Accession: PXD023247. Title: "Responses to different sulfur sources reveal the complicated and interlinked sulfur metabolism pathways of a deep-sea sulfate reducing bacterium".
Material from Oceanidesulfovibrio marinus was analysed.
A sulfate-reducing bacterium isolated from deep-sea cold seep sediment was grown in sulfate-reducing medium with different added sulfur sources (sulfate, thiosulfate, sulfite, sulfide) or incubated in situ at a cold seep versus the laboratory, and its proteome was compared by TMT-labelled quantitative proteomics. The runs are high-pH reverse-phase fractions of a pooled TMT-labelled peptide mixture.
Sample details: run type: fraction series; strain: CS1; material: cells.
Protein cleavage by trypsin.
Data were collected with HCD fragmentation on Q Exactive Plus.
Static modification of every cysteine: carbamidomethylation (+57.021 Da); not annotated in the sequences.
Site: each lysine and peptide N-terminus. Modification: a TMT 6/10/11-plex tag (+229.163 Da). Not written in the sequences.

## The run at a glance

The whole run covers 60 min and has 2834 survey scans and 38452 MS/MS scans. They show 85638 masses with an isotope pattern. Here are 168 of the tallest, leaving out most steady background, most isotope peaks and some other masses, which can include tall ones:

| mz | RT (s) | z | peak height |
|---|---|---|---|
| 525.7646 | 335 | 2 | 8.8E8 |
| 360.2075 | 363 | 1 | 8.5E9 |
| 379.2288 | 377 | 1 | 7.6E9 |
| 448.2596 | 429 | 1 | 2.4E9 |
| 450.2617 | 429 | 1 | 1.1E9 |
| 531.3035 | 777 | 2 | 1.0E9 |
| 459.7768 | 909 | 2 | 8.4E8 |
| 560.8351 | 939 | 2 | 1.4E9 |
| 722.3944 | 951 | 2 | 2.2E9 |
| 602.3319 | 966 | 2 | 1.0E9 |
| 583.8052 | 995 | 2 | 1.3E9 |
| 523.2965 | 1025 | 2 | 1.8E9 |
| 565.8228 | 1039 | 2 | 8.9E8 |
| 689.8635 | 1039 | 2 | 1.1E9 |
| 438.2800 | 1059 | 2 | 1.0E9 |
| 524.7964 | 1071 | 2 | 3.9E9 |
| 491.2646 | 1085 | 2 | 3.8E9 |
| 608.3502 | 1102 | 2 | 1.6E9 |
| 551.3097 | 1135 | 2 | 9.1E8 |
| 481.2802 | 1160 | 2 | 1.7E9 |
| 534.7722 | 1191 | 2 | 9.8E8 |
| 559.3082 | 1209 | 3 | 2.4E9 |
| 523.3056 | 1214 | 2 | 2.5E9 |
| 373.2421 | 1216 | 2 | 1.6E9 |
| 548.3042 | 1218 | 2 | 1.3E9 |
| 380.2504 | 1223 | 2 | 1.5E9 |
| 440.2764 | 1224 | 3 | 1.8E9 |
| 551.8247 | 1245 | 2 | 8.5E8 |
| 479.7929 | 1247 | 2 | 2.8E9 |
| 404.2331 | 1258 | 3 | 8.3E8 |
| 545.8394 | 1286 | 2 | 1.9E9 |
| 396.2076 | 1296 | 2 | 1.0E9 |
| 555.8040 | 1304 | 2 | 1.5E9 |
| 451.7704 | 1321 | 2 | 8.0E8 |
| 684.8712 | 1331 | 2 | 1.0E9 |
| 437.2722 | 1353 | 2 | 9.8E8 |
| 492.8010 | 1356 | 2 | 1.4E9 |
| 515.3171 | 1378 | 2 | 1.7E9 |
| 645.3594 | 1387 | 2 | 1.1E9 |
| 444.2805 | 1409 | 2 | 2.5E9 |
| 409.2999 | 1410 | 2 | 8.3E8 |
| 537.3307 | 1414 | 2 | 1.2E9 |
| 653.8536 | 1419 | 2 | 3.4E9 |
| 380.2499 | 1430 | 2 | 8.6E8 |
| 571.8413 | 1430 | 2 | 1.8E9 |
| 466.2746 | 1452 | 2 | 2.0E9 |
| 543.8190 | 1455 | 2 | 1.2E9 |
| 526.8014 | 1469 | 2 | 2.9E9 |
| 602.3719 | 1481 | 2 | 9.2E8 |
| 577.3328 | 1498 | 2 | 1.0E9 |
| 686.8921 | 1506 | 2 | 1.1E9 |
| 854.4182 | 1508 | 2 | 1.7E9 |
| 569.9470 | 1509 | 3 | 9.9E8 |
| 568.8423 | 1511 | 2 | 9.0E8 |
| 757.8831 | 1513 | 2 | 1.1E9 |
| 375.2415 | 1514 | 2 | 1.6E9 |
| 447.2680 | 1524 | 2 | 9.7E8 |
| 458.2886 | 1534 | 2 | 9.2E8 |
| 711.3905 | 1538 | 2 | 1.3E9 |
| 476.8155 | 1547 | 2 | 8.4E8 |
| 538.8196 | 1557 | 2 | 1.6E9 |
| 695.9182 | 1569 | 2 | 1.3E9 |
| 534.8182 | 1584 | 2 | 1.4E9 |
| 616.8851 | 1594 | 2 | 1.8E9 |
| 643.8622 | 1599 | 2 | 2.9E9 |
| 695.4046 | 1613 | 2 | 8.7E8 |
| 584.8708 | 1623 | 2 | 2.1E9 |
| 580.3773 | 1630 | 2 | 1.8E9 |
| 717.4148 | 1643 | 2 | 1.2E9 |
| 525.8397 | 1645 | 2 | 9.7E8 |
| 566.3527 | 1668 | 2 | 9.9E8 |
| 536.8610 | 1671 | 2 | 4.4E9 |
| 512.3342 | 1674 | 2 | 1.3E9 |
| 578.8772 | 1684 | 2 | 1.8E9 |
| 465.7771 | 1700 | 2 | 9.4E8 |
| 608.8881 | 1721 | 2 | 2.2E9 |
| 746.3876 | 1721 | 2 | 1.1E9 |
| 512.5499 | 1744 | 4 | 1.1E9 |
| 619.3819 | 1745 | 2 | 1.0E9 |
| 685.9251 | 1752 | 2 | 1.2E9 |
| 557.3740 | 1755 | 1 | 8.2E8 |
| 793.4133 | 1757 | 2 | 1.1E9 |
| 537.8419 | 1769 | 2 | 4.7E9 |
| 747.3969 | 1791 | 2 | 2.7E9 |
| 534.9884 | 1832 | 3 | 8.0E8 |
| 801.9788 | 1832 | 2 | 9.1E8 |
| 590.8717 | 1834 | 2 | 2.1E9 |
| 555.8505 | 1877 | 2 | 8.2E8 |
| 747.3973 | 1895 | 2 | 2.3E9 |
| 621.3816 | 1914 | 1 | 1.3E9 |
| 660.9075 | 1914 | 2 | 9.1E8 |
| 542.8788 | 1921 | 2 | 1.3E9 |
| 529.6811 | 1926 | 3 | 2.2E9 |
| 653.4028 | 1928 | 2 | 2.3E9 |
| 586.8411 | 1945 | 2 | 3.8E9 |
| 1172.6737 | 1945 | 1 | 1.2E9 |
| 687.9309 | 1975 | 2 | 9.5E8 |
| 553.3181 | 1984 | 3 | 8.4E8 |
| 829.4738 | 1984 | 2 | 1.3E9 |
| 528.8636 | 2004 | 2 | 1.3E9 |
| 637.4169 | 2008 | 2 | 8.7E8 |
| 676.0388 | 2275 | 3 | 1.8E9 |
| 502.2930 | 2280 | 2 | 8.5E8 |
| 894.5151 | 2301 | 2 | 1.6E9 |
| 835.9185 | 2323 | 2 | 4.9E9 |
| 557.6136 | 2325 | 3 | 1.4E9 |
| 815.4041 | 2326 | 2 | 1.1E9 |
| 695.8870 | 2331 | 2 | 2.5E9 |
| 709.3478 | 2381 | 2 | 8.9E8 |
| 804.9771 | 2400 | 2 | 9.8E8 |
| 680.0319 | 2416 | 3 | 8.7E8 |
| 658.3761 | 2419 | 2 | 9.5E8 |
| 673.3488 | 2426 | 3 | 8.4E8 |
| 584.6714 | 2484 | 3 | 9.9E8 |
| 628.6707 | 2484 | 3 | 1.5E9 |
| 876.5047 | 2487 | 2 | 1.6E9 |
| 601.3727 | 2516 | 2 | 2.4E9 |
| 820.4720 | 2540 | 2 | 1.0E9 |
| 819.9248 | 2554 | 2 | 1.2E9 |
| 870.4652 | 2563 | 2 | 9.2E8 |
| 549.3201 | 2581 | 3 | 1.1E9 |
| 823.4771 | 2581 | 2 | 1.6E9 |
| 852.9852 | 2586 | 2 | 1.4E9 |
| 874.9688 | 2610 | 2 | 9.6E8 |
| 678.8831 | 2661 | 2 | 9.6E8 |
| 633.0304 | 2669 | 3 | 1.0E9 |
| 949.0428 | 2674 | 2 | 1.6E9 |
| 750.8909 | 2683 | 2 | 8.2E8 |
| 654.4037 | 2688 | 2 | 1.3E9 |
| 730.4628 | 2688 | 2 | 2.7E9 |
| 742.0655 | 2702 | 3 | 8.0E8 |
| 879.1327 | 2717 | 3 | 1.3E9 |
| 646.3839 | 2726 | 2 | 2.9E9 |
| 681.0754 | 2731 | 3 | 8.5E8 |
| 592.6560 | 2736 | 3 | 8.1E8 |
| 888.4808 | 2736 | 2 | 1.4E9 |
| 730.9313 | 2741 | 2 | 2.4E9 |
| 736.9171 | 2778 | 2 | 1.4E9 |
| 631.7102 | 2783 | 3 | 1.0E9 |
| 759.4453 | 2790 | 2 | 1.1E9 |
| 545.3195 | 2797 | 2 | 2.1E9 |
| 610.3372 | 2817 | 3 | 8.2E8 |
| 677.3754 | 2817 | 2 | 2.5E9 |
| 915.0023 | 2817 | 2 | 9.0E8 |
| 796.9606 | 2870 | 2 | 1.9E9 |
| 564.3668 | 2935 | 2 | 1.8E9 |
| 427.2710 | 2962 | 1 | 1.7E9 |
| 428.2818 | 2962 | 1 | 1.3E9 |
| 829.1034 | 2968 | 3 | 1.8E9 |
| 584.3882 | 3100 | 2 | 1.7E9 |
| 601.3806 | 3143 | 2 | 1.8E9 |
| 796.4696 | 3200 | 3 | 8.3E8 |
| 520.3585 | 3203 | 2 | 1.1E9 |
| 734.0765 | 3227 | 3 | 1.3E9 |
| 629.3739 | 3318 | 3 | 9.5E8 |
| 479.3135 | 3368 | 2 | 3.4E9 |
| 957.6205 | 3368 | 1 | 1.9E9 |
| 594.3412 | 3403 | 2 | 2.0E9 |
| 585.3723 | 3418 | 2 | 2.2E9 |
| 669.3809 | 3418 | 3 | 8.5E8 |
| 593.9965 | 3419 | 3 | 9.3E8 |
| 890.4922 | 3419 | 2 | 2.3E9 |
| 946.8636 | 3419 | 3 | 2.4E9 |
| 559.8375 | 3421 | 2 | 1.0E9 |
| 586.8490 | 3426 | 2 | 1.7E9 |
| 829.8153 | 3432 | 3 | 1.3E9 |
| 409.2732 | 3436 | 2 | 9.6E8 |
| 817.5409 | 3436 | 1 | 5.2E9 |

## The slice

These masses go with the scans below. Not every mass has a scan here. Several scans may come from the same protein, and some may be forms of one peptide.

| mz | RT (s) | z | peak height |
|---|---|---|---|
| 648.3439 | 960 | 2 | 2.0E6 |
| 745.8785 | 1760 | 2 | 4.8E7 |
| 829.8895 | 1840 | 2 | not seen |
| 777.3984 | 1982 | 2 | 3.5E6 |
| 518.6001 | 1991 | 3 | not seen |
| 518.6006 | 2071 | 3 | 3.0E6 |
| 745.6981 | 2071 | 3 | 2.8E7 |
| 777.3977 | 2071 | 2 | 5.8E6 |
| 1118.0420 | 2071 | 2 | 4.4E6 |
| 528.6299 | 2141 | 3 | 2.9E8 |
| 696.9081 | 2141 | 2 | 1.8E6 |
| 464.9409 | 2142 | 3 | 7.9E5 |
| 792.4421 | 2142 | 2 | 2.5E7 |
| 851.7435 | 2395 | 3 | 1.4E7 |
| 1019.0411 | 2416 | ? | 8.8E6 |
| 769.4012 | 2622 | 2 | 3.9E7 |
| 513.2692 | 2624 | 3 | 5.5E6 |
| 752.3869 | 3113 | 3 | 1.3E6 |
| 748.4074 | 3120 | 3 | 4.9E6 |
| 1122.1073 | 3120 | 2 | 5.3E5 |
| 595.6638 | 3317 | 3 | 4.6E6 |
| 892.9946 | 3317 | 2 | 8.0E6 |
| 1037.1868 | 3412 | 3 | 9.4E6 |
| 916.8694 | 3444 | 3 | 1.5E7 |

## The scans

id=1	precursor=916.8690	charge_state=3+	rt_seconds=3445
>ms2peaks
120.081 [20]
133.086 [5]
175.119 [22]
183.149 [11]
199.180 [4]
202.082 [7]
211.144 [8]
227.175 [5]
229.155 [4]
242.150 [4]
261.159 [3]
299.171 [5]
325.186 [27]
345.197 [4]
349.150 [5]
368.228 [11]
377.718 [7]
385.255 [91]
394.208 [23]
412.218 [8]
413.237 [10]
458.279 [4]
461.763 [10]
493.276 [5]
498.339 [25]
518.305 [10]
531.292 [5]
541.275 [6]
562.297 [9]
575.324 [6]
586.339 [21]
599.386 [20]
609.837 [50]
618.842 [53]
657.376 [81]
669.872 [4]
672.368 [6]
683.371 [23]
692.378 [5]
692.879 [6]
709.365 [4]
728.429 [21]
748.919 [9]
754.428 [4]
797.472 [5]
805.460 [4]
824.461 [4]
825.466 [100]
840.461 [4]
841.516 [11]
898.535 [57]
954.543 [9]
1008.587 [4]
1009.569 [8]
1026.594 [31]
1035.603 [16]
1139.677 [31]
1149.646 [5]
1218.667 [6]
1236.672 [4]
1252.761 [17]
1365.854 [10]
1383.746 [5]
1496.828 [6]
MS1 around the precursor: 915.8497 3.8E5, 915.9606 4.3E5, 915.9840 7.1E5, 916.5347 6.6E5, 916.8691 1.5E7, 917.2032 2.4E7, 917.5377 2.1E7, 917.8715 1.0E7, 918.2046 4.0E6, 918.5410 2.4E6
Peptide matches:
1) DIGAAPAPINSFLILQGLETLPLR - near certain
Source protein: Aminotransferase class V-fold PLP-dependent enzyme (E8L03_00025, A0ABX6N9W3)
Interpreted peaks: b7 at 825.466, y3 at 385.255, b5 at 657.376, y8 at 898.535, y9 at 1026.594, y10 at 1139.677, int. PIN at 325.186, y4 at 498.339, y1 at 175.119, b4 at 586.339, y6 at 728.429, F immonium at 120.081, y5 at 599.386, y11 at 1252.761, b9 at 1035.603, int. PI-28 at 183.149, y7 at 841.516, y3-17 at 368.228, y12 at 1365.854, int. PI at 211.144, int. PINS at 412.218, y9-17 at 1009.569, int. NS at 202.082, int. PINSFL at 672.368, b13 at 1496.828, b11-18 at 1218.667, int. LI at 227.175, int. NSF at 349.150, int. PAPIN at 493.276, b10 at 1149.646, a7 at 797.472, int. LQG at 299.171, b12 at 1383.746, int. LI-28 at 199.180, int. LQ at 242.150, b6 at 754.428, y9-18 at 1008.587, b11 at 1236.672, b1 at 345.197, b2 at 458.279, int. FL at 261.159

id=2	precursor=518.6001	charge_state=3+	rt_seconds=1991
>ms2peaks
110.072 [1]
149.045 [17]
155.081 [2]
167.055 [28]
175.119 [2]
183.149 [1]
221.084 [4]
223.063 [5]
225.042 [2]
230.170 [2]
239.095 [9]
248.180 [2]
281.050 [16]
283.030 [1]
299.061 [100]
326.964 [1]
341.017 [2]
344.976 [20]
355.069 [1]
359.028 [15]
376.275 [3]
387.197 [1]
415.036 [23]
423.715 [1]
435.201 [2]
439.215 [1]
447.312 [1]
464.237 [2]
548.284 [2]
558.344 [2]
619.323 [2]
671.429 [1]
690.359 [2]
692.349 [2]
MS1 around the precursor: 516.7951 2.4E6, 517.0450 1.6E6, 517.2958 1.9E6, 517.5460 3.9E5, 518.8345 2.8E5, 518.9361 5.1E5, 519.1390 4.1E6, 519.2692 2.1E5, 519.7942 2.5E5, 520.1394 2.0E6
Peptide matches:
1) SM[+15.9949]LDATAAIMER - very likely
Source protein: MmgE/PrpD family protein (DQK91_02570, A0A6P1ZNL8)
Interpreted peaks: y5 at 619.323, y1 at 175.119, tag ion at 230.170, b2 at 464.237, y4 at 548.284, y3 at 435.201, y6 at 690.359, b4 at 692.349

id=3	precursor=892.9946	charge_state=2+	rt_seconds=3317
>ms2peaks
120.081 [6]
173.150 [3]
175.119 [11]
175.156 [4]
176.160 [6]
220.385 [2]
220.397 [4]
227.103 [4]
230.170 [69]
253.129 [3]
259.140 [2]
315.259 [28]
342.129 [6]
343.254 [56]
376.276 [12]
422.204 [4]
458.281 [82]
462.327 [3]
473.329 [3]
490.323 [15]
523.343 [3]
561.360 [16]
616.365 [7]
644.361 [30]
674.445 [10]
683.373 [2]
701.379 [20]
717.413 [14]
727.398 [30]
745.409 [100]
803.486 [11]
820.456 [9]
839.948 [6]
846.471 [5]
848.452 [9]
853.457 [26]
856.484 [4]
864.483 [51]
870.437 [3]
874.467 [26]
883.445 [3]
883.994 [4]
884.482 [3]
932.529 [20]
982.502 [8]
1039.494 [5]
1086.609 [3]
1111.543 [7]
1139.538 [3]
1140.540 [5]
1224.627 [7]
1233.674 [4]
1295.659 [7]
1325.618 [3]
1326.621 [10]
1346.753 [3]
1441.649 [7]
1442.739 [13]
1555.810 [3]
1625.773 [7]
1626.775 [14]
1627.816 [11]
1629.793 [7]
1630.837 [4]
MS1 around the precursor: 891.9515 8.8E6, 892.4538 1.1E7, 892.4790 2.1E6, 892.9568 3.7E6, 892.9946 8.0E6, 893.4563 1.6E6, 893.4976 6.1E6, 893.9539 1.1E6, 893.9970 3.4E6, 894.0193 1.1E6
Peptide matches:
1) LFALEEPGFIYTR - near certain
Source protein: Aminotransferase class V-fold PLP-dependent enzyme (E8L03_00025, A0ABX6N9W3)
Interpreted peaks: tag ion at 230.170, b1 at 343.254, a1 at 315.259, y7 at 853.457, b6 at 932.529, b3 at 561.360, b2 at 490.323, y12 at 1442.739, y1 at 175.119, b5 at 803.486, b4 at 674.445, y8 at 982.502, y11 at 1295.659, y9 at 1111.543, y10 at 1224.627, F immonium at 120.081, b9 at 1233.674, p-18^2+ at 883.994, y3-17 at 422.204, a2 at 462.327, b8 at 1086.609, p-17^2+ at 884.482, b10 at 1346.753, y2-17 at 259.140

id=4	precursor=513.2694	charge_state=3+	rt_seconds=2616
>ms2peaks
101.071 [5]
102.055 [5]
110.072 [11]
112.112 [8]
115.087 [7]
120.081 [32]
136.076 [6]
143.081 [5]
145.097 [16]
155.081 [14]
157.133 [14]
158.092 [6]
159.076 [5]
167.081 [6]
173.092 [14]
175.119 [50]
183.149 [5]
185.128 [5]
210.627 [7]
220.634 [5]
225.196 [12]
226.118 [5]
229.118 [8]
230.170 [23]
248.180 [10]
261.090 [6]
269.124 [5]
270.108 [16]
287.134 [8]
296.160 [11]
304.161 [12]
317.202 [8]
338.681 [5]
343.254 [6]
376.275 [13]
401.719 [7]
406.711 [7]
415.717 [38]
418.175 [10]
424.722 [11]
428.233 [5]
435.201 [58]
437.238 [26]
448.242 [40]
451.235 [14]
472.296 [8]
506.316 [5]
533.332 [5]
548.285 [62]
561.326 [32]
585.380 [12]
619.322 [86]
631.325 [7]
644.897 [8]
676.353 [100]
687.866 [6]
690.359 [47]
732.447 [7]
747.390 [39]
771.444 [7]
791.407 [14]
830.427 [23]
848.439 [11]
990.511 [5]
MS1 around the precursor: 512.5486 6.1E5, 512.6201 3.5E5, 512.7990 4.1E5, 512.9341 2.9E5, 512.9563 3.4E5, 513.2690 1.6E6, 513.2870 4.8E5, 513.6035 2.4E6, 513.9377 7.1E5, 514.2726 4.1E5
Against scan 2, the neutral mass is about 15.99 Da lighter. The peaks in common include that scan's y1, y3, y4, y5 and y6. Shifted by that mass: that scan's b2 to 448.242, b4 to 676.353.
Peptide matches:
1) SMLDATAAIMER - near certain
Source protein: MmgE/PrpD family protein (DQK91_02570, A0A6P1ZNL8)
Interpreted peaks: b4 at 676.353, y5 at 619.322, y4 at 548.285, y3 at 435.201, y1 at 175.119, y6 at 690.359, b2 at 448.242, b5 at 747.390, b3 at 561.326, tag ion at 230.170, b6-18 at 830.427, int. AT-28 at 145.097, int. AT-18 at 155.081, y7 at 791.407, int. AI-28 at 157.133, int. AT at 173.092, y2 at 304.161, b6 at 848.439, y3-17 at 418.175, b1 at 317.202, int. LD at 229.118, y2-17 at 287.134, int. AA-28 at 115.087, int. ME at 261.090, y1-17 at 158.092, int. AA at 143.081, int. AI at 185.128, b8 at 990.511, a3 at 533.332, E immonium at 102.055

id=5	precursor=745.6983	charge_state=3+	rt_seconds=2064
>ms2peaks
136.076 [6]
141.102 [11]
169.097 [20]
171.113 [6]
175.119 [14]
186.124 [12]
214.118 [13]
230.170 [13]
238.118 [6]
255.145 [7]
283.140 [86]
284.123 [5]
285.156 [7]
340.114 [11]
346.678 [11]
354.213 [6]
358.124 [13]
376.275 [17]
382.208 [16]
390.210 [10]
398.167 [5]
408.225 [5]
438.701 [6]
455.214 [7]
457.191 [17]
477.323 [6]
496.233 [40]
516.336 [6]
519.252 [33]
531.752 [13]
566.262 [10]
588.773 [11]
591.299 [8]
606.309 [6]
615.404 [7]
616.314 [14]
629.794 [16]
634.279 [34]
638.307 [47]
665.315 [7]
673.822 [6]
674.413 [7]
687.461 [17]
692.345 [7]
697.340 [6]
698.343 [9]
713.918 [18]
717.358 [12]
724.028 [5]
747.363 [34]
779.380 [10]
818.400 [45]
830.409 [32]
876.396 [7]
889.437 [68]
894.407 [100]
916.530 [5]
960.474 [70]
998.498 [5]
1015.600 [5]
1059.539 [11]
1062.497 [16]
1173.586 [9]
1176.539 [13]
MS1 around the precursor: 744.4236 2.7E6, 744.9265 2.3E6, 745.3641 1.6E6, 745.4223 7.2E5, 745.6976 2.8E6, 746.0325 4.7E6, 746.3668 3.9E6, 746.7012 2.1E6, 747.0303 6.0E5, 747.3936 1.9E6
Peptide matches:
1) M[+15.9949]VDTSDPANVAAAIDENTR - near certain
Source protein: Aminotransferase class V-fold PLP-dependent enzyme (E8L03_00025, A0ABX6N9W3)
Interpreted peaks: b6 at 894.407, int. PAN at 283.140, y9 at 960.474, y8 at 889.437, y7 at 818.400, y6 at 747.363, y5 at 634.279, y4 at 519.252, b6-64 at 830.409, int. PA at 169.097, b8 at 1062.497, int. PANV at 382.208, y1 at 175.119, tag ion at 230.170, b9 at 1176.539, int. NV at 214.118, int. NV-28 at 186.124, int. PA-28 at 141.102, y10 at 1059.539, y3 at 390.210, b5 at 779.380, y11 at 1173.586, b3 at 591.299, b6-18 at 876.396, b4 at 692.345, int. ANV at 285.156, int. VA at 171.113, int. DPAN at 398.167, int. DPA at 284.123, b8-64 at 998.498

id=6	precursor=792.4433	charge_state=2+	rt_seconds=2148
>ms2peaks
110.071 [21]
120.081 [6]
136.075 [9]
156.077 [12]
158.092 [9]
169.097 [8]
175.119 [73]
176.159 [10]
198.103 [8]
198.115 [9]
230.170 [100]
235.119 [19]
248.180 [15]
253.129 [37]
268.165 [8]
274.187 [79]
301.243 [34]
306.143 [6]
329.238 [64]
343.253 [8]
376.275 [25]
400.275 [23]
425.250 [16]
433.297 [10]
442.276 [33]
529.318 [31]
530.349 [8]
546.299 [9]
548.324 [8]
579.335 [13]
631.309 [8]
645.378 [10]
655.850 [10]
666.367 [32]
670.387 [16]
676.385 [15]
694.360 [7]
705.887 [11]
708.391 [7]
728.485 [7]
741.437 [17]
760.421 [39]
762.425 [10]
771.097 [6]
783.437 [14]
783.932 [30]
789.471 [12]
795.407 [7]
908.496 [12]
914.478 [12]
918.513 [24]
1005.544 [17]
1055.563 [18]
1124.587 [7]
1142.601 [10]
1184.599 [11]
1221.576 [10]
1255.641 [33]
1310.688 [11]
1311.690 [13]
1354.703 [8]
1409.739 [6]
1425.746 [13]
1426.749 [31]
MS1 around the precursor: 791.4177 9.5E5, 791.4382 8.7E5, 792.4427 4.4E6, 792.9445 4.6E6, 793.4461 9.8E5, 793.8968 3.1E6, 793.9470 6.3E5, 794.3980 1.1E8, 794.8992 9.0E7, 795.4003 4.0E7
Peptide matches:
1) VAEFLESHPAVR - near certain
Source protein: Aminotransferase class V-fold PLP-dependent enzyme (E8L03_00025, A0ABX6N9W3)
Interpreted peaks: tag ion at 230.170, y2 at 274.187, y1 at 175.119, b1 at 329.238, a1 at 301.243, y4 at 442.276, y11 at 1255.641, y6 at 666.367, b3 at 529.318, p-17^2+ at 783.932, b6 at 918.513, b2 at 400.275, H immonium at 110.071, int. HP at 235.119, y9 at 1055.563, b7 at 1005.544, y4-17 at 425.250, b4 at 676.385, p-18^2+ at 783.437, b10 isotope at 1311.690, y5 at 579.335, y8 at 908.496, b5 at 789.471, b10 at 1310.688, y10 at 1184.599, b10^2+ at 655.850, b8 at 1142.601, y1-17 at 158.092, int. PA at 169.097, int. PAV at 268.165, y7 at 795.407, b8-18 at 1124.587, F immonium at 120.081

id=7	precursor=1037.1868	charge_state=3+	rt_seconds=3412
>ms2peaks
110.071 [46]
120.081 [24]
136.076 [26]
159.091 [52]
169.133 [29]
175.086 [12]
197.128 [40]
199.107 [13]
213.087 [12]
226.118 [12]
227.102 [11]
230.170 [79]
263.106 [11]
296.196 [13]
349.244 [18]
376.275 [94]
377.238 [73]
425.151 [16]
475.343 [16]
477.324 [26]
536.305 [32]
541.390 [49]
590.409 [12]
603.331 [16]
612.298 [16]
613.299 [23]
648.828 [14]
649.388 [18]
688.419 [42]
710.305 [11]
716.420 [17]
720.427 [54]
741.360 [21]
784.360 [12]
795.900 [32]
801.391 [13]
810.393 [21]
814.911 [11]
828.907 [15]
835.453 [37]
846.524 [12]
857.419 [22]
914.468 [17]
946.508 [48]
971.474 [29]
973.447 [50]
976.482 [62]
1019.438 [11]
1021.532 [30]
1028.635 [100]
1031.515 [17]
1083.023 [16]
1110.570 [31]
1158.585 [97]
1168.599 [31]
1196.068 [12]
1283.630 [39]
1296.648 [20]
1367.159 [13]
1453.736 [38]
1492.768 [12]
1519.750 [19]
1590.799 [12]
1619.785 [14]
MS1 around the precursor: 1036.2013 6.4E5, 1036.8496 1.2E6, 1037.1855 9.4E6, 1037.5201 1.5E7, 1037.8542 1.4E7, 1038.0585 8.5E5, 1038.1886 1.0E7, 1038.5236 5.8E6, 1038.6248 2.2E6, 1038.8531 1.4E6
Peptide matches:
1) FPEITEPDPTYHGIDFWDALCK - near certain
Source protein: Aminotransferase class V-fold PLP-dependent enzyme (E8L03_00025, A0ABX6N9W3)
Interpreted peaks: b8 at 1158.585, y1 at 376.275, tag ion at 230.170, b1 at 377.238, y14^2+ at 976.482, y4 at 720.427, W immonium at 159.091, b6 at 946.508, H immonium at 110.071, a4 at 688.419, y8 at 1283.630, y10 at 1453.736, y5 at 835.453, y2 at 536.305, y11^2+ at 795.900, y7 at 1168.599, y6 at 1021.532, b15^2+ at 971.474, Y immonium at 136.076, F immonium at 120.081, b13^2+ at 857.419, b11 at 1519.750, a1 at 349.244, y3 at 649.388, b4 at 716.420, p-17^3+ at 1031.515, b3 at 603.331, b12^2+ at 828.907, int. PT at 199.107, y21^2+ at 1367.159, y11 at 1590.799, int. PD at 213.087, int. PE at 227.102

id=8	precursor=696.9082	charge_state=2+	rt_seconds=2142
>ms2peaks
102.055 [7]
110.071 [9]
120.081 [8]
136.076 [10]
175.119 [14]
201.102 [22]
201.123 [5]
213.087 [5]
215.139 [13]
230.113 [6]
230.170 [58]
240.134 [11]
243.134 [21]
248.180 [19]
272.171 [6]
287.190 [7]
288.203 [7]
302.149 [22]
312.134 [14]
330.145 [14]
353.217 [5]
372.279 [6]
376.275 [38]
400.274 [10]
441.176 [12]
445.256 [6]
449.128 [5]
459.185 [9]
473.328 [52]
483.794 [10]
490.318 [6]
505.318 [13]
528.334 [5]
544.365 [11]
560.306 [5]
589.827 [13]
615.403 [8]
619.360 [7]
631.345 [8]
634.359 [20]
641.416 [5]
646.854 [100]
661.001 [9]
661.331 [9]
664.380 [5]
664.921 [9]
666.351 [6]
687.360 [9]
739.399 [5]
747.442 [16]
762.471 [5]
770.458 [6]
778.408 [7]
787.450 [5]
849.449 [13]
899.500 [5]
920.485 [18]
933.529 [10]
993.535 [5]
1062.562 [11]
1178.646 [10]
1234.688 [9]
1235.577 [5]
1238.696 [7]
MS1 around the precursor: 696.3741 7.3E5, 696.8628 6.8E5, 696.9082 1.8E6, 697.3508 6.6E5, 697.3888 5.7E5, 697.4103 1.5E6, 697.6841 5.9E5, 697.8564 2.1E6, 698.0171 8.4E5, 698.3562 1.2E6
Peptide matches:
1) GICAFAAPK - near certain
Source protein: MmgE/PrpD family protein (DQK91_02570, A0A6P1ZNL8)
Interpreted peaks: tag ion at 230.170, y2 at 473.328, y1 at 376.275, b7 at 920.485, b6 at 849.449, y3 at 544.365, int. AAP at 240.134, b2 at 400.274, y4 at 615.403, F immonium at 120.081, b4 at 631.345, b5 at 778.408, b1 at 287.190, a2 at 372.279, b3 at 560.306, y7 at 993.535, y5 at 762.471

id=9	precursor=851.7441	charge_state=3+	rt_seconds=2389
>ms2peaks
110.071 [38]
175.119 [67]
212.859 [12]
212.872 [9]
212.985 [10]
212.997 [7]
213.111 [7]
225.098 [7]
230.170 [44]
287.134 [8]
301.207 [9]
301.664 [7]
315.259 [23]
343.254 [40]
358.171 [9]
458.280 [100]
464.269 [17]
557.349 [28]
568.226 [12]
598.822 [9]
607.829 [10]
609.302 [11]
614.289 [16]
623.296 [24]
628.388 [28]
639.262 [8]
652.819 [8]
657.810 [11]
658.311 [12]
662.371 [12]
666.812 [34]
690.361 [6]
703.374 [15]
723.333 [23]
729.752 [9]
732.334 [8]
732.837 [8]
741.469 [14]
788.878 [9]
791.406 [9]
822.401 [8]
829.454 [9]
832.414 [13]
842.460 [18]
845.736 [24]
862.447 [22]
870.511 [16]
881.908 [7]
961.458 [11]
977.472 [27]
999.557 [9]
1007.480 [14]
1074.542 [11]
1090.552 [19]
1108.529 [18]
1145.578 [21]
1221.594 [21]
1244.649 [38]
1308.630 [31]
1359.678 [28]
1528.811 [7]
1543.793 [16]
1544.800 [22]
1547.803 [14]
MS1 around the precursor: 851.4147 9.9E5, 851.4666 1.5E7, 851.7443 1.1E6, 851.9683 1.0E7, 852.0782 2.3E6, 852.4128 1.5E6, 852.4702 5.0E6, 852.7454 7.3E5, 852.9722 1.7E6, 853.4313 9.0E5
Compared with scan 4, the neutral mass is about 1015.42 Da heavier. Shared peaks include that scan's y1, y6 and y7.
Peptide matches:
1) AYPTCGQTHSMLDATAAIMER - near certain
Source protein: MmgE/PrpD family protein (DQK91_02570, A0A6P1ZNL8)
Interpreted peaks: y1 at 175.119, tag ion at 230.170, H immonium at 110.071, b10^2+ at 666.812, y12 at 1308.630, y9 at 977.472, p-18^3+ at 845.736, b9^2+ at 623.296, y8 at 862.447, y11 at 1221.594, y10 at 1090.552, b8 at 1108.529, b2 at 464.269, b9-18^2+ at 614.289, b7 at 1007.480, b4 at 662.371, b10-18^2+ isotope at 658.311, b10-18^2+ at 657.810, b12^2+ at 788.878, y7 at 791.406, b1 at 301.207, b5 at 822.401, b11^2+ isotope at 732.837, y2-17 at 287.134, b11^2+ at 732.334, b14^2+ at 881.908, int. HS at 225.098, y6 at 690.361
Probably co-isolated: IDVAIEENTLAER, 2+, precursor 851.47. Ions: b2 at 458.280, b3 at 557.349, b4 at 628.388, y6 at 703.374, b5 at 741.469, y7 at 832.414, b6 at 870.511, y8 at 961.458, b7 at 999.557, y9 at 1074.542, y10 at 1145.578, y11 at 1244.649, y12 at 1359.678

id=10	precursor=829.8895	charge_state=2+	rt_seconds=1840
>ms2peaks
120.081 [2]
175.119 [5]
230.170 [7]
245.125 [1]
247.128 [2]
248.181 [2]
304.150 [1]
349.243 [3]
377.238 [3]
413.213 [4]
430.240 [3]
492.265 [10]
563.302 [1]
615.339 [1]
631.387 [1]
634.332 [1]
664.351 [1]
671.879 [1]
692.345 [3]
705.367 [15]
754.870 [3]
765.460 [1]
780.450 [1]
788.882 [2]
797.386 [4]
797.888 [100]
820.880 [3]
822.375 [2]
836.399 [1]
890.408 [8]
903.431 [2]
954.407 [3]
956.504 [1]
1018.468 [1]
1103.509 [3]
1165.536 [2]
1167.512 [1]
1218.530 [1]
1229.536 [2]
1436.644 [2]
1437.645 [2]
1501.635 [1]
Peptide matches:
1) FDAEM[+15.9949]DAGFPASR - near certain
Source protein: MmgE/PrpD family protein (DQK91_02570, A0A6P1ZNL8)
Interpreted peaks: p-64^2+ at 797.888, y7 at 705.367, b2 at 492.265, b6-64 at 890.408, tag ion at 230.170, y1 at 175.119, y4-17 at 413.213, y4 at 430.240, b1 at 377.238, a1 at 349.243, y11-64 at 1103.509, b6 at 954.407, b4 at 692.345, p-18^2+ at 820.880, b9-64 at 1165.536, F immonium at 120.081, b9 at 1229.536, y9-64 at 903.431, y2-17 at 245.125, y12-64 at 1218.530, a4 at 664.351, y11 at 1167.512, b3 at 563.302, y6 at 634.332, b8-64 at 1018.468

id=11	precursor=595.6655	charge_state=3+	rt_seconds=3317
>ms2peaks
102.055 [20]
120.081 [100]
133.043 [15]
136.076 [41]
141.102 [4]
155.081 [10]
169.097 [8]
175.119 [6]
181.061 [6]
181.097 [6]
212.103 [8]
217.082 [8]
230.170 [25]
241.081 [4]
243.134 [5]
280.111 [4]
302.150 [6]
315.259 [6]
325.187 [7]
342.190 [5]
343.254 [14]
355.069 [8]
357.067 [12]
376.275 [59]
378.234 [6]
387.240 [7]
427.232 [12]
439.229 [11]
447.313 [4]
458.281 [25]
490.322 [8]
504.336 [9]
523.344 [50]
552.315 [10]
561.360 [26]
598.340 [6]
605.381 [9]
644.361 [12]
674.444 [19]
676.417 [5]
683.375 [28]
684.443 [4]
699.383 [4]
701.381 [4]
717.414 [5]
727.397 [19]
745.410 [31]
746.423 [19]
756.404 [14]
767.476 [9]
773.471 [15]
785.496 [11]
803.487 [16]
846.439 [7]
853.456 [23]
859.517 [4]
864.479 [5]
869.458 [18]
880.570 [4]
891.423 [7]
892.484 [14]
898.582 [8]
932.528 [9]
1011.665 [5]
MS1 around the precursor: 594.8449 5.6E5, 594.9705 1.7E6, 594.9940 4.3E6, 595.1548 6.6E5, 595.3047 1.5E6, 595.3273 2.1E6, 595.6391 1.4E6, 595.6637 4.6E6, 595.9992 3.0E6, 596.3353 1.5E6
Same neutral mass as scan 3, at another charge and at about the same time. The peaks in common include scan 3's b1, b2, b3, b4, b5, b6, y1 and y7.
Peptide matches:
1) LFALEEPGFIYTR - near certain
Source protein: Aminotransferase class V-fold PLP-dependent enzyme (E8L03_00025, A0ABX6N9W3)
Interpreted peaks: F immonium at 120.081, Y immonium at 136.076, b3 at 561.360, tag ion at 230.170, y7 at 853.456, E immonium at 102.055, b4 at 674.444, b5 at 803.487, y6 at 756.404, b1 at 343.254, y7^2+ at 427.232, y3 at 439.229, y4 at 552.315, b6 at 932.528, b2 at 490.322, y1 at 175.119, a1 at 315.259, int. PGF at 302.150, y5 at 699.383

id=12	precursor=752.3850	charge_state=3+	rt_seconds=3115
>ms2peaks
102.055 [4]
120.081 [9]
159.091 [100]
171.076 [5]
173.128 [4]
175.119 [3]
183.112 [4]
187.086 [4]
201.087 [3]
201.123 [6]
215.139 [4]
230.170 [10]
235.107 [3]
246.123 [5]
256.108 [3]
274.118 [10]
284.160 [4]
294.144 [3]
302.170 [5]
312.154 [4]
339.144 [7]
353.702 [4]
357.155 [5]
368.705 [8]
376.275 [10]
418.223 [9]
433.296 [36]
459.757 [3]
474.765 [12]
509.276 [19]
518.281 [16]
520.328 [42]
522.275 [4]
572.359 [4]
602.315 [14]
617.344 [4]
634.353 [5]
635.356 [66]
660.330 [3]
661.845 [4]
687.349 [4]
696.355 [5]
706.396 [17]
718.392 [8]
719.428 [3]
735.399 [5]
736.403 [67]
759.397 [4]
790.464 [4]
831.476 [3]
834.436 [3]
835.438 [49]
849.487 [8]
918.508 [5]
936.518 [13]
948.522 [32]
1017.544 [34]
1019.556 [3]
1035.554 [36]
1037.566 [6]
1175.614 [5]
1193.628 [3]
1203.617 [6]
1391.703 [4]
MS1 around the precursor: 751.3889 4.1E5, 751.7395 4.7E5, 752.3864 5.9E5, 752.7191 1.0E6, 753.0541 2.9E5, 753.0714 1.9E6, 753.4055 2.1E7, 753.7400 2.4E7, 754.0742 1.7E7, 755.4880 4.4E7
Peptide matches:
1) GALTFAN[+0.9840]FTEDVVEDAAVR - long shot
Source protein: MmgE/PrpD family protein (DQK91_02570, A0A6P1ZNL8), if the peptide is right
Interpreted peaks: tag ion at 230.170, F immonium at 120.081, y7 at 759.397, b6 at 790.464, E immonium at 102.055, b4 at 572.359, y1 at 175.119, y6 at 660.330, b5 at 719.428

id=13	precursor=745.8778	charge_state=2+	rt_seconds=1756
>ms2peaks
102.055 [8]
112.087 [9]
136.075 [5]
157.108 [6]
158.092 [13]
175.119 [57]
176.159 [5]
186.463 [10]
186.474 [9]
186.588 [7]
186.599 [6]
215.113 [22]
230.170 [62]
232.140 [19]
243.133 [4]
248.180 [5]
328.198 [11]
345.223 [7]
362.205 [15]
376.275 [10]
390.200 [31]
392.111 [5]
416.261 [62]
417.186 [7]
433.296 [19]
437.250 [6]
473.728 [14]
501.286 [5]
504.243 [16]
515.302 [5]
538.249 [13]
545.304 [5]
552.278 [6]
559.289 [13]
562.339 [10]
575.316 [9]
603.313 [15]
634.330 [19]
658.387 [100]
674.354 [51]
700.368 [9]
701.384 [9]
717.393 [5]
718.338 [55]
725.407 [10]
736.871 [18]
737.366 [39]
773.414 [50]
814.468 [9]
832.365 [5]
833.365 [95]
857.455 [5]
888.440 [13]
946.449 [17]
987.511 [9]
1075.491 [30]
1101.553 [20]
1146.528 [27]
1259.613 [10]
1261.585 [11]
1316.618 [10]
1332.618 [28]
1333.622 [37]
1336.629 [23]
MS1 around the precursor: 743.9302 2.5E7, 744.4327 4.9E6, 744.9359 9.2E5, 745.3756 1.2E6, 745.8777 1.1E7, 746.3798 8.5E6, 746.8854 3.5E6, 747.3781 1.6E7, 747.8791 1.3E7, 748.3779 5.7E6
Peptide matches:
1) CNVDDLEAIGR - near certain
Source protein: Aminotransferase class V-fold PLP-dependent enzyme (E8L03_00025, A0ABX6N9W3)
Interpreted peaks: y6 at 658.387, b5 at 833.365, y4 at 416.261, tag ion at 230.170, y1 at 175.119, b4 at 718.338, y7 at 773.414, p-17^2+ at 737.366, b1 at 390.200, b7 at 1075.491, b8 at 1146.528, y2-17 at 215.113, y10 at 1101.553, y2 at 232.140, p-18^2+ at 736.871, b6 at 946.449, b2 at 504.243, a1 at 362.205, b3 at 603.313, y1-17 at 158.092, y8 at 888.440, y3-17 at 328.198, b9 at 1259.613, a3 at 575.316, R-17 immonium at 112.087, y9 at 987.511, E immonium at 102.055, y3 at 345.223, y1-18 at 157.108, y5 at 545.304, int. LE at 243.133

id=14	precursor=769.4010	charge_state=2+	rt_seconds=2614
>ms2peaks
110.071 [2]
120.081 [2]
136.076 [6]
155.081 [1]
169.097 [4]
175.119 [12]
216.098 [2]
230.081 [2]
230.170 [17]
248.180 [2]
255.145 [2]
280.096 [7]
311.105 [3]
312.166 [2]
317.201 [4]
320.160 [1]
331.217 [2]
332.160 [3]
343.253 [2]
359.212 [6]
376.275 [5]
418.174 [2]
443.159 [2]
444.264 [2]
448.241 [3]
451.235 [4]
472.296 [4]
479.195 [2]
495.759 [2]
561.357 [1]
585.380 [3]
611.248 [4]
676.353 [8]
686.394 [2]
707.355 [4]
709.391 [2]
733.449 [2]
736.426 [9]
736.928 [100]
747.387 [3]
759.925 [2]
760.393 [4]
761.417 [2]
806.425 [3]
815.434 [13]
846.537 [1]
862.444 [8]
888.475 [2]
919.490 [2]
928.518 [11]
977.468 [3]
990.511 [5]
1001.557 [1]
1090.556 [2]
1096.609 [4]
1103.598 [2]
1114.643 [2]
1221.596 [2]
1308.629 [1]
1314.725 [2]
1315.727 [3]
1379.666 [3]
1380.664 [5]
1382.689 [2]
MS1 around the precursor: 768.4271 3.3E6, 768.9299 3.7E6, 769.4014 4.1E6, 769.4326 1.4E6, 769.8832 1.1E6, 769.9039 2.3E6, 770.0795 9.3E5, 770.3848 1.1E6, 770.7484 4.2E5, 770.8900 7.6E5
The same neutral mass as scan 4, at another charge and at about the same time. The peaks in common include that scan's b1, b2, b4, b5, b8 and y1.
Peptide matches:
1) SMLDATAAIMER - near certain
Source protein: MmgE/PrpD family protein (DQK91_02570, A0A6P1ZNL8)
Interpreted peaks: tag ion at 230.170, y1 at 175.119, y8 at 862.444, b4 at 676.353, b8 at 990.511, b1 at 317.201, p-18^2+ at 760.393, b2 at 448.241, b5 at 747.387, y9 at 977.468, y3-17 at 418.174, b9 at 1103.598, y10 at 1090.556, y11 at 1221.596

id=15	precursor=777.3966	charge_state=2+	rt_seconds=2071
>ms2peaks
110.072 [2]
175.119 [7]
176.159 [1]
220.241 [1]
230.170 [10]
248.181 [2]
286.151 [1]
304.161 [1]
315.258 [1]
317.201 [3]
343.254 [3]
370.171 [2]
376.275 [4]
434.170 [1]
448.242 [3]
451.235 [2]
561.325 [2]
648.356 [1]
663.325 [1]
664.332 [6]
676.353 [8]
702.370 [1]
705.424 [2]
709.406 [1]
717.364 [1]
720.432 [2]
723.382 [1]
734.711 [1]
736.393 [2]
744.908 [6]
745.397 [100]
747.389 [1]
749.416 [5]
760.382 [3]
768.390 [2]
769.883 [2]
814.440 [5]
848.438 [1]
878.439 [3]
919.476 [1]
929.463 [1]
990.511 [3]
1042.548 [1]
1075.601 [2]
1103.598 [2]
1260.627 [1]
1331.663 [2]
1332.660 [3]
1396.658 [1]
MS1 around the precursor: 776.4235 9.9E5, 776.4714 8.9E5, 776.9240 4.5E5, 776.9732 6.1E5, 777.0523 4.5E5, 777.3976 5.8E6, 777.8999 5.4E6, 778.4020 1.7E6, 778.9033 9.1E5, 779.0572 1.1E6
Compared with scan 14, the neutral mass is about 15.99 Da heavier. The peaks in common include scan 14's b1, b2, b4, b5, b8, b9 and y1. Moved by the same mass: that scan's y8 to 878.439.
Peptide matches:
1) SMLDATAAIM[+15.9949]ER - near certain
Source protein: MmgE/PrpD family protein (DQK91_02570, A0A6P1ZNL8)
Interpreted peaks: p-64^2+ at 745.397, tag ion at 230.170, b4 at 676.353, y1 at 175.119, y8-64 at 814.440, b8 at 990.511, b1 at 317.201, y8 at 878.439, b2 at 448.242, p-18^2+ at 768.390, b3 at 561.325, b9 at 1103.598, a9 at 1075.601, b7 at 919.476, a4 at 648.356, y9-64 at 929.463, b5 at 747.389, b6 at 848.438, y10-64 at 1042.548, y2 at 304.161, y3-17 at 434.170, y2-18 at 286.151

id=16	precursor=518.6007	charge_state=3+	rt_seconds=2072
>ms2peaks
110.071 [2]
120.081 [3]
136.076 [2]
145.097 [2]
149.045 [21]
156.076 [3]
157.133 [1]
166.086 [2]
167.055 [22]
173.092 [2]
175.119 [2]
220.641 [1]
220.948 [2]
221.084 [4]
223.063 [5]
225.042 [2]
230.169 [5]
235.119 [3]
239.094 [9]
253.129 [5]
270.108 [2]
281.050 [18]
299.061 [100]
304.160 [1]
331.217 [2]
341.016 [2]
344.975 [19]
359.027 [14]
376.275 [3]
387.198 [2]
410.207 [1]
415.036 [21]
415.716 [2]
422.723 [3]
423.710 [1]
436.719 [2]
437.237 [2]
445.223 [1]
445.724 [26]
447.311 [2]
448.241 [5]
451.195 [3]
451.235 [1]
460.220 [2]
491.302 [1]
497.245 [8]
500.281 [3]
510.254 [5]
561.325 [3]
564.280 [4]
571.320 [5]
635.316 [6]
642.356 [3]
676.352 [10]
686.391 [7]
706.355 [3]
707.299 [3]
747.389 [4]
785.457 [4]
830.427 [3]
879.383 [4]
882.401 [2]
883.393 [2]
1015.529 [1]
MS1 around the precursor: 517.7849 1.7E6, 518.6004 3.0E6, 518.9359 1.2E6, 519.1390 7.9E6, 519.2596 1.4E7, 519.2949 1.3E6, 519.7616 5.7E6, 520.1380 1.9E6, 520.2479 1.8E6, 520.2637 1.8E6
The same neutral mass as scan 15, at another charge and at about the same time. Recurring here: that scan's b2, b3, b4, b5, y1 and y2.
Peptide matches:
1) SMLDATAAIM[+15.9949]ER - very likely
Source protein: MmgE/PrpD family protein (DQK91_02570, A0A6P1ZNL8)
Interpreted peaks: b4 at 676.352, y5 at 635.316, tag ion at 230.169, b2 at 448.241, y5-64 at 571.320, b5 at 747.389, y4 at 564.280, b3 at 561.325, y6-64 at 642.356, y4-64 at 500.281, y3 at 451.195, y6 at 706.355, b6-18 at 830.427, y1 at 175.119, y3-64 at 387.198, y2 at 304.160

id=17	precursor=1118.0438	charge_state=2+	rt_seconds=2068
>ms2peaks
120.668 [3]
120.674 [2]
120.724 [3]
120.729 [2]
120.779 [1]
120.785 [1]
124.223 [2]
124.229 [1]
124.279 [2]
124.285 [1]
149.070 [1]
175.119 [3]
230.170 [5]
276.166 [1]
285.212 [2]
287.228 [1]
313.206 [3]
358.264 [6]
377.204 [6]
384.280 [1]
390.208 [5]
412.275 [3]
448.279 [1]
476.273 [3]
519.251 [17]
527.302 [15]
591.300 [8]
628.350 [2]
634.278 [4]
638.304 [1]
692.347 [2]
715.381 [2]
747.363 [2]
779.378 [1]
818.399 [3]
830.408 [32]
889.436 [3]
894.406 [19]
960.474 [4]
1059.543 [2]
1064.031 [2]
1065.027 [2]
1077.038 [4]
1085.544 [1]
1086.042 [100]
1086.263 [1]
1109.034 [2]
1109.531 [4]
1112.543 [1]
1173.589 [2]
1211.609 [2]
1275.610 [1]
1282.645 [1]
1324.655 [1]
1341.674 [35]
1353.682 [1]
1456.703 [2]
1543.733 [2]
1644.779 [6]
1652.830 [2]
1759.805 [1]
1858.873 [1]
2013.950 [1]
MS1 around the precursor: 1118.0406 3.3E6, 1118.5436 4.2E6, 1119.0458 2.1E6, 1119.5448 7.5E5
Same neutral mass as scan 5, at another charge and at about the same time. The peaks in common include that scan's y4, y5, y6, y7, y8, y9, y10 and y11.
Peptide matches:
1) M[+15.9949]VDTSDPANVAAAIDENTR - near certain
Source protein: Aminotransferase class V-fold PLP-dependent enzyme (E8L03_00025, A0ABX6N9W3)
Interpreted peaks: p-64^2+ at 1086.042, y13 at 1341.674, b6-64 at 830.408, b6 at 894.406, y4 at 519.251, b3-64 at 527.302, b3 at 591.300, y16 at 1644.779, b1 at 377.204, tag ion at 230.170, y3 at 390.208, y9 at 960.474, p-17^2+ at 1109.531, y5 at 634.278, y1 at 175.119, b2 at 476.273, y7 at 818.399, y8 at 889.436, b2-64 at 412.275, b10-64 at 1211.609, y15 at 1543.733, p-18^2+ at 1109.034, b15-64 at 1652.830, y6 at 747.363, b4-64 at 628.350, y14 at 1456.703, b5-64 at 715.381, b4 at 692.347, y11 at 1173.589, y10 at 1059.543, y17 at 1759.805, b10 at 1275.610, b5 at 779.378, b9-64 at 1112.543, y18 at 1858.873, b12-64 at 1353.682, a2 at 448.279, y13-17 at 1324.655, b11-64 at 1282.645, y2 at 276.166

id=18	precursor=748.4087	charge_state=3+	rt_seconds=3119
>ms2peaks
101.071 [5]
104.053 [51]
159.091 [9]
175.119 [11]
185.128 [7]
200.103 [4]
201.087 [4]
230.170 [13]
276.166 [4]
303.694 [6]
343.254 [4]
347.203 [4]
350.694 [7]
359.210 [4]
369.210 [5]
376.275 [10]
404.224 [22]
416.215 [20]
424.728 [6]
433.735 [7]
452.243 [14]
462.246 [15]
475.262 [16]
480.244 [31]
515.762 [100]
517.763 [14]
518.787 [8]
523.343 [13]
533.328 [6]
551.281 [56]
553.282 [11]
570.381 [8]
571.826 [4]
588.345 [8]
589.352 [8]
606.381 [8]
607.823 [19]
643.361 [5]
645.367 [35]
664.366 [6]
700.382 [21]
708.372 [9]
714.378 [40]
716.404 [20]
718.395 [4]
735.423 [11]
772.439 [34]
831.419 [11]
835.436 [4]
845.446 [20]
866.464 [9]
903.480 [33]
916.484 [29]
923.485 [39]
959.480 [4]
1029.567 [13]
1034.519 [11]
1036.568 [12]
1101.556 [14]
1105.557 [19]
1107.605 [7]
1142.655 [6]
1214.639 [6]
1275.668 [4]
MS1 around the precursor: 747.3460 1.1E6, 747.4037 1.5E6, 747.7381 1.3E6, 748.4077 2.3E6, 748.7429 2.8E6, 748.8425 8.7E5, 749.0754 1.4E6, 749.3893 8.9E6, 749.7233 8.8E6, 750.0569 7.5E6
Peptide matches:
1) AVQN[+0.9840]GMQAALLAEAGIAGATR - very likely
Source protein: MmgE/PrpD family protein (DQK91_02570, A0A6P1ZNL8)
Interpreted peaks: M immonium at 104.053, y7 at 645.367, y10 at 916.484, y4 at 404.224, b5 at 700.382, y8 at 716.404, y9 at 845.446, y5 at 475.262, b9 at 1101.556, y11 at 1029.567, tag ion at 230.170, b6 at 831.419, y1 at 175.119, y6 at 588.345, b10 at 1214.639, y12 at 1142.655, Q immonium at 101.071, b4 at 643.361, int. AGA at 200.103, y2 at 276.166, y12^2+ at 571.826, y3 at 347.203, b7 at 959.480

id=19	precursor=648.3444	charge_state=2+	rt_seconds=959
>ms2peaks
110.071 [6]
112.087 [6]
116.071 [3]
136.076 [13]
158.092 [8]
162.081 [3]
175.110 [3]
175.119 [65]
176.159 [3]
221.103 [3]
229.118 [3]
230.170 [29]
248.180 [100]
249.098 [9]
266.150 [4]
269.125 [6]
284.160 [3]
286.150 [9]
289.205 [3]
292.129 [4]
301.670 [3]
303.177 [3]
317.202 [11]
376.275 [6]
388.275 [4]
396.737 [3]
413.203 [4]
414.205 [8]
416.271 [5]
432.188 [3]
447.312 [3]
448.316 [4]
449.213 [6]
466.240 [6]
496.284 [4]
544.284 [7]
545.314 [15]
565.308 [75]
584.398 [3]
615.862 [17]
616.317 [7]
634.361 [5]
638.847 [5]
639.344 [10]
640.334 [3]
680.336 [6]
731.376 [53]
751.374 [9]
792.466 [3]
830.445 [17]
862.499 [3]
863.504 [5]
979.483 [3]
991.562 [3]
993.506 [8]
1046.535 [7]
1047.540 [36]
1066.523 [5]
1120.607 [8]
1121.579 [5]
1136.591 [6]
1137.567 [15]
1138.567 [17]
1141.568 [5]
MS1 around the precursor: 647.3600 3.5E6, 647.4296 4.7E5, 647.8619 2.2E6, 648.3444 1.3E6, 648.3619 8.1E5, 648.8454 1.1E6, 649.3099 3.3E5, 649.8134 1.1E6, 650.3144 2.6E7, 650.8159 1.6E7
Peptide matches:
1) SVEAN[+0.9840]VYQR - near certain
Source protein: MmgE/PrpD family protein (DQK91_02570, A0A6P1ZNL8)
Interpreted peaks: y4 at 565.308, y1 at 175.119, b5 at 731.376, tag ion at 230.170, b6 at 830.445, b3 at 545.314, Y immonium at 136.076, b1 at 317.202, y6 at 751.374, y2-17 at 286.150, y1-17 at 158.092, b7 at 993.506, y5 at 680.336, y3 at 466.240, y3-17 at 449.213, R-17 immonium at 112.087, b2 at 416.271, int. YQ at 292.129, a2 at 388.275, y8 at 979.483, y2 at 303.177, int. VE at 229.118, a1 at 289.205

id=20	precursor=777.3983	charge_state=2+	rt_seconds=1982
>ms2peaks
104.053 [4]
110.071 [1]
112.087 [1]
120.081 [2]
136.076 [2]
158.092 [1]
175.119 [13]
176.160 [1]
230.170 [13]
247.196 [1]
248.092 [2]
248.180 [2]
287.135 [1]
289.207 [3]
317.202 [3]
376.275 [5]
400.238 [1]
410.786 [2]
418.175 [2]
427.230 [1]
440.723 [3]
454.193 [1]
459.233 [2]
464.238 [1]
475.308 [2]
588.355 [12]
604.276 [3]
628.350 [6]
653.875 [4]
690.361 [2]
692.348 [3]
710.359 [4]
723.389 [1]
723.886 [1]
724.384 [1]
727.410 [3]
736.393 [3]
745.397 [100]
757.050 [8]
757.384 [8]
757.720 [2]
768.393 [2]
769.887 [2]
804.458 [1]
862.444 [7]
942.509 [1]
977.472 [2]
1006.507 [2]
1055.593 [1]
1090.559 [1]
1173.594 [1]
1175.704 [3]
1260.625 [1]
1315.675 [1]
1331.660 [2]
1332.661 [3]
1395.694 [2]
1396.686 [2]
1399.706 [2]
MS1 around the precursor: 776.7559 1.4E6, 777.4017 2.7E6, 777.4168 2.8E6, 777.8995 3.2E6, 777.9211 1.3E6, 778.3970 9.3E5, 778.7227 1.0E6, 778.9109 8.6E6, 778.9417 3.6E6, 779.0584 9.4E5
Same neutral mass as scan 2, at another charge and at about the same time. Shared peaks include scan 2's b2, b4, y1 and y6.
Peptide matches:
1) SM[+15.9949]LDATAAIMER - near certain
Source protein: MmgE/PrpD family protein (DQK91_02570, A0A6P1ZNL8)
Interpreted peaks: p-64^2+ at 745.397, tag ion at 230.170, y1 at 175.119, y8 at 862.444, b4-64 at 628.350, M immonium at 104.053, b1 at 317.202, a1 at 289.207, b4 at 692.348, y6 at 690.361, b8 at 1006.507, p-18^2+ at 768.393, y3-17 at 418.175, y9 at 977.472, b9-64 at 1055.593, y1-17 at 158.092, b8-64 at 942.509, y11-64 at 1173.594, b2-64 at 400.238, b2 at 464.238, y10 at 1090.559, y2-17 at 287.135, b11-64 at 1315.675, R-17 immonium at 112.087

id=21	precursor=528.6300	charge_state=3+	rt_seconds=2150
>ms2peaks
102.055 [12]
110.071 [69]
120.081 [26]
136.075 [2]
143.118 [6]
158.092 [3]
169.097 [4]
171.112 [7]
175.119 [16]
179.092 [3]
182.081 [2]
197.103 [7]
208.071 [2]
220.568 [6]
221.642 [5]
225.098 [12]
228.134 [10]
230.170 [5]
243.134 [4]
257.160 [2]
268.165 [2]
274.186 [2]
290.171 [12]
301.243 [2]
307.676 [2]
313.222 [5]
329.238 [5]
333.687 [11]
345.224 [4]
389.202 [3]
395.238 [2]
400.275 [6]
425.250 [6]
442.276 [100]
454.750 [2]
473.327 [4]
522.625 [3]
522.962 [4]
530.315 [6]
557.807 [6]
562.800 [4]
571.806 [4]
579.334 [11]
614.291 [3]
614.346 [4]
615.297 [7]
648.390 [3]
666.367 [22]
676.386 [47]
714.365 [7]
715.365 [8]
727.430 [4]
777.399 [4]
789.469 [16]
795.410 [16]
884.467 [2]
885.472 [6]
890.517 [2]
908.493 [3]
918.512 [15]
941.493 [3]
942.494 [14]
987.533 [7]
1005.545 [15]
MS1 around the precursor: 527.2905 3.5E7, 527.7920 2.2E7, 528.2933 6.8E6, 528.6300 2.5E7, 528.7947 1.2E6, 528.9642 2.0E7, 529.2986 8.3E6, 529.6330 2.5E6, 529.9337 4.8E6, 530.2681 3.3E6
The same neutral mass as scan 6, at another charge and at about the same time. Shared peaks include that scan's b7, y1, y2, y4, y5, y6, y7 and y8.
Peptide matches:
1) VAEFLESHPAVR - near certain
Source protein: Aminotransferase class V-fold PLP-dependent enzyme (E8L03_00025, A0ABX6N9W3)
Interpreted peaks: y4 at 442.276, H immonium at 110.071, b4 at 676.386, F immonium at 120.081, y6 at 666.367, b5 at 789.469, y1 at 175.119, y7 at 795.410, b6 at 918.512, b7 at 1005.545, int. SH at 225.098, y5^2+ at 290.171, E immonium at 102.055, y5 at 579.334, y6^2+ at 333.687, int. SH-28 at 197.103, b7-18 at 987.533, int. AV at 171.112, y4-17 at 425.250, int. AV-28 at 143.118, b2 at 400.275, b1 at 329.238, tag ion at 230.170, y4^2+ at 221.642, y3 at 345.224, p-18^3+ isotope at 522.962, b8^2+ at 571.806, y7-18 at 777.399, int. LE at 243.134, int. PA at 169.097, b8-18^2+ at 562.800, p-18^3+ at 522.625, a4 at 648.390, y7-18^2+ at 389.202, y8 at 908.493, y1-17 at 158.092, a1 at 301.243, y2-17 at 257.160, y2 at 274.186, a6 at 890.517, y8^2+ at 454.750, int. PAV at 268.165

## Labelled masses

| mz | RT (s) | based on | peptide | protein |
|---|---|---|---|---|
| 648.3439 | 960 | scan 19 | SVEAN[+0.9840]VYQR | MmgE/PrpD family protein (A0A6P1ZNL8) |
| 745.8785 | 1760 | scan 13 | CNVDDLEAIGR | Aminotransferase class V-fold PLP-dependent enzyme (A0ABX6N9W3) |
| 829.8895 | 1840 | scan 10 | FDAEM[+15.9949]DAGFPASR | MmgE/PrpD family protein (A0A6P1ZNL8) |
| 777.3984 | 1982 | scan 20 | SM[+15.9949]LDATAAIMER | MmgE/PrpD family protein (A0A6P1ZNL8) |
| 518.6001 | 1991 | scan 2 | SM[+15.9949]LDATAAIMER | MmgE/PrpD family protein (A0A6P1ZNL8) |
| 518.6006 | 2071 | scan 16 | SMLDATAAIM[+15.9949]ER | MmgE/PrpD family protein (A0A6P1ZNL8) |
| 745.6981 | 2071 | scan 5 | M[+15.9949]VDTSDPANVAAAIDENTR | Aminotransferase class V-fold PLP-dependent enzyme (A0ABX6N9W3) |
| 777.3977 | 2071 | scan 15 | SMLDATAAIM[+15.9949]ER | MmgE/PrpD family protein (A0A6P1ZNL8) |
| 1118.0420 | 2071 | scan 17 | M[+15.9949]VDTSDPANVAAAIDENTR | Aminotransferase class V-fold PLP-dependent enzyme (A0ABX6N9W3) |
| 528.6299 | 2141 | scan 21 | VAEFLESHPAVR | Aminotransferase class V-fold PLP-dependent enzyme (A0ABX6N9W3) |
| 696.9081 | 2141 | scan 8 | GICAFAAPK | MmgE/PrpD family protein (A0A6P1ZNL8) |
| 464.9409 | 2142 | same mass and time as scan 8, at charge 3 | GICAFAAPK | MmgE/PrpD family protein (A0A6P1ZNL8) |
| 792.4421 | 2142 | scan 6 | VAEFLESHPAVR | Aminotransferase class V-fold PLP-dependent enzyme (A0ABX6N9W3) |
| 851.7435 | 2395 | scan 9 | AYPTCGQTHSMLDATAAIMER | MmgE/PrpD family protein (A0A6P1ZNL8) |
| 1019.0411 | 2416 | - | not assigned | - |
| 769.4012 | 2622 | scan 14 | SMLDATAAIMER | MmgE/PrpD family protein (A0A6P1ZNL8) |
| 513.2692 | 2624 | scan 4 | SMLDATAAIMER | MmgE/PrpD family protein (A0A6P1ZNL8) |
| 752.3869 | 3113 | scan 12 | GALTFAN[+0.9840]FTEDVVEDAAVR (only a guess) | MmgE/PrpD family protein (A0A6P1ZNL8), if the peptide is right |
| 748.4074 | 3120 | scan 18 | AVQN[+0.9840]GMQAALLAEAGIAGATR | MmgE/PrpD family protein (A0A6P1ZNL8) |
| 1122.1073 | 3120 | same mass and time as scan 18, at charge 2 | AVQN[+0.9840]GMQAALLAEAGIAGATR | MmgE/PrpD family protein (A0A6P1ZNL8) |
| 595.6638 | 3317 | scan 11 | LFALEEPGFIYTR | Aminotransferase class V-fold PLP-dependent enzyme (A0ABX6N9W3) |
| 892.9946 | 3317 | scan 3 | LFALEEPGFIYTR | Aminotransferase class V-fold PLP-dependent enzyme (A0ABX6N9W3) |
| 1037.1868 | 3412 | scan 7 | FPEITEPDPTYHGIDFWDALCK | Aminotransferase class V-fold PLP-dependent enzyme (A0ABX6N9W3) |
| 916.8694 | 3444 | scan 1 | DIGAAPAPINSFLILQGLETLPLR | Aminotransferase class V-fold PLP-dependent enzyme (A0ABX6N9W3) |

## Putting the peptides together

- Scans 1, 3, 5, 6, 7, 11, 13, 17 and 21: 6 peptides of Aminotransferase class V-fold PLP-dependent enzyme (E8L03_00025, A0ABX6N9W3). These scans cover residues 45-57, 130-148, 160-170, 234-255, 275-298 and 309-320 of its 433 residues.
- Scans 2, 4, 8, 9, 10, 14, 15, 16, 18, 19 and 20: 6 peptides of MmgE/PrpD family protein (DQK91_02570, A0A6P1ZNL8). These scans cover residues 211-231, 238-246, 269-289, 299-307 and 366-378 of its 455 residues. Scan 12 may belong here too.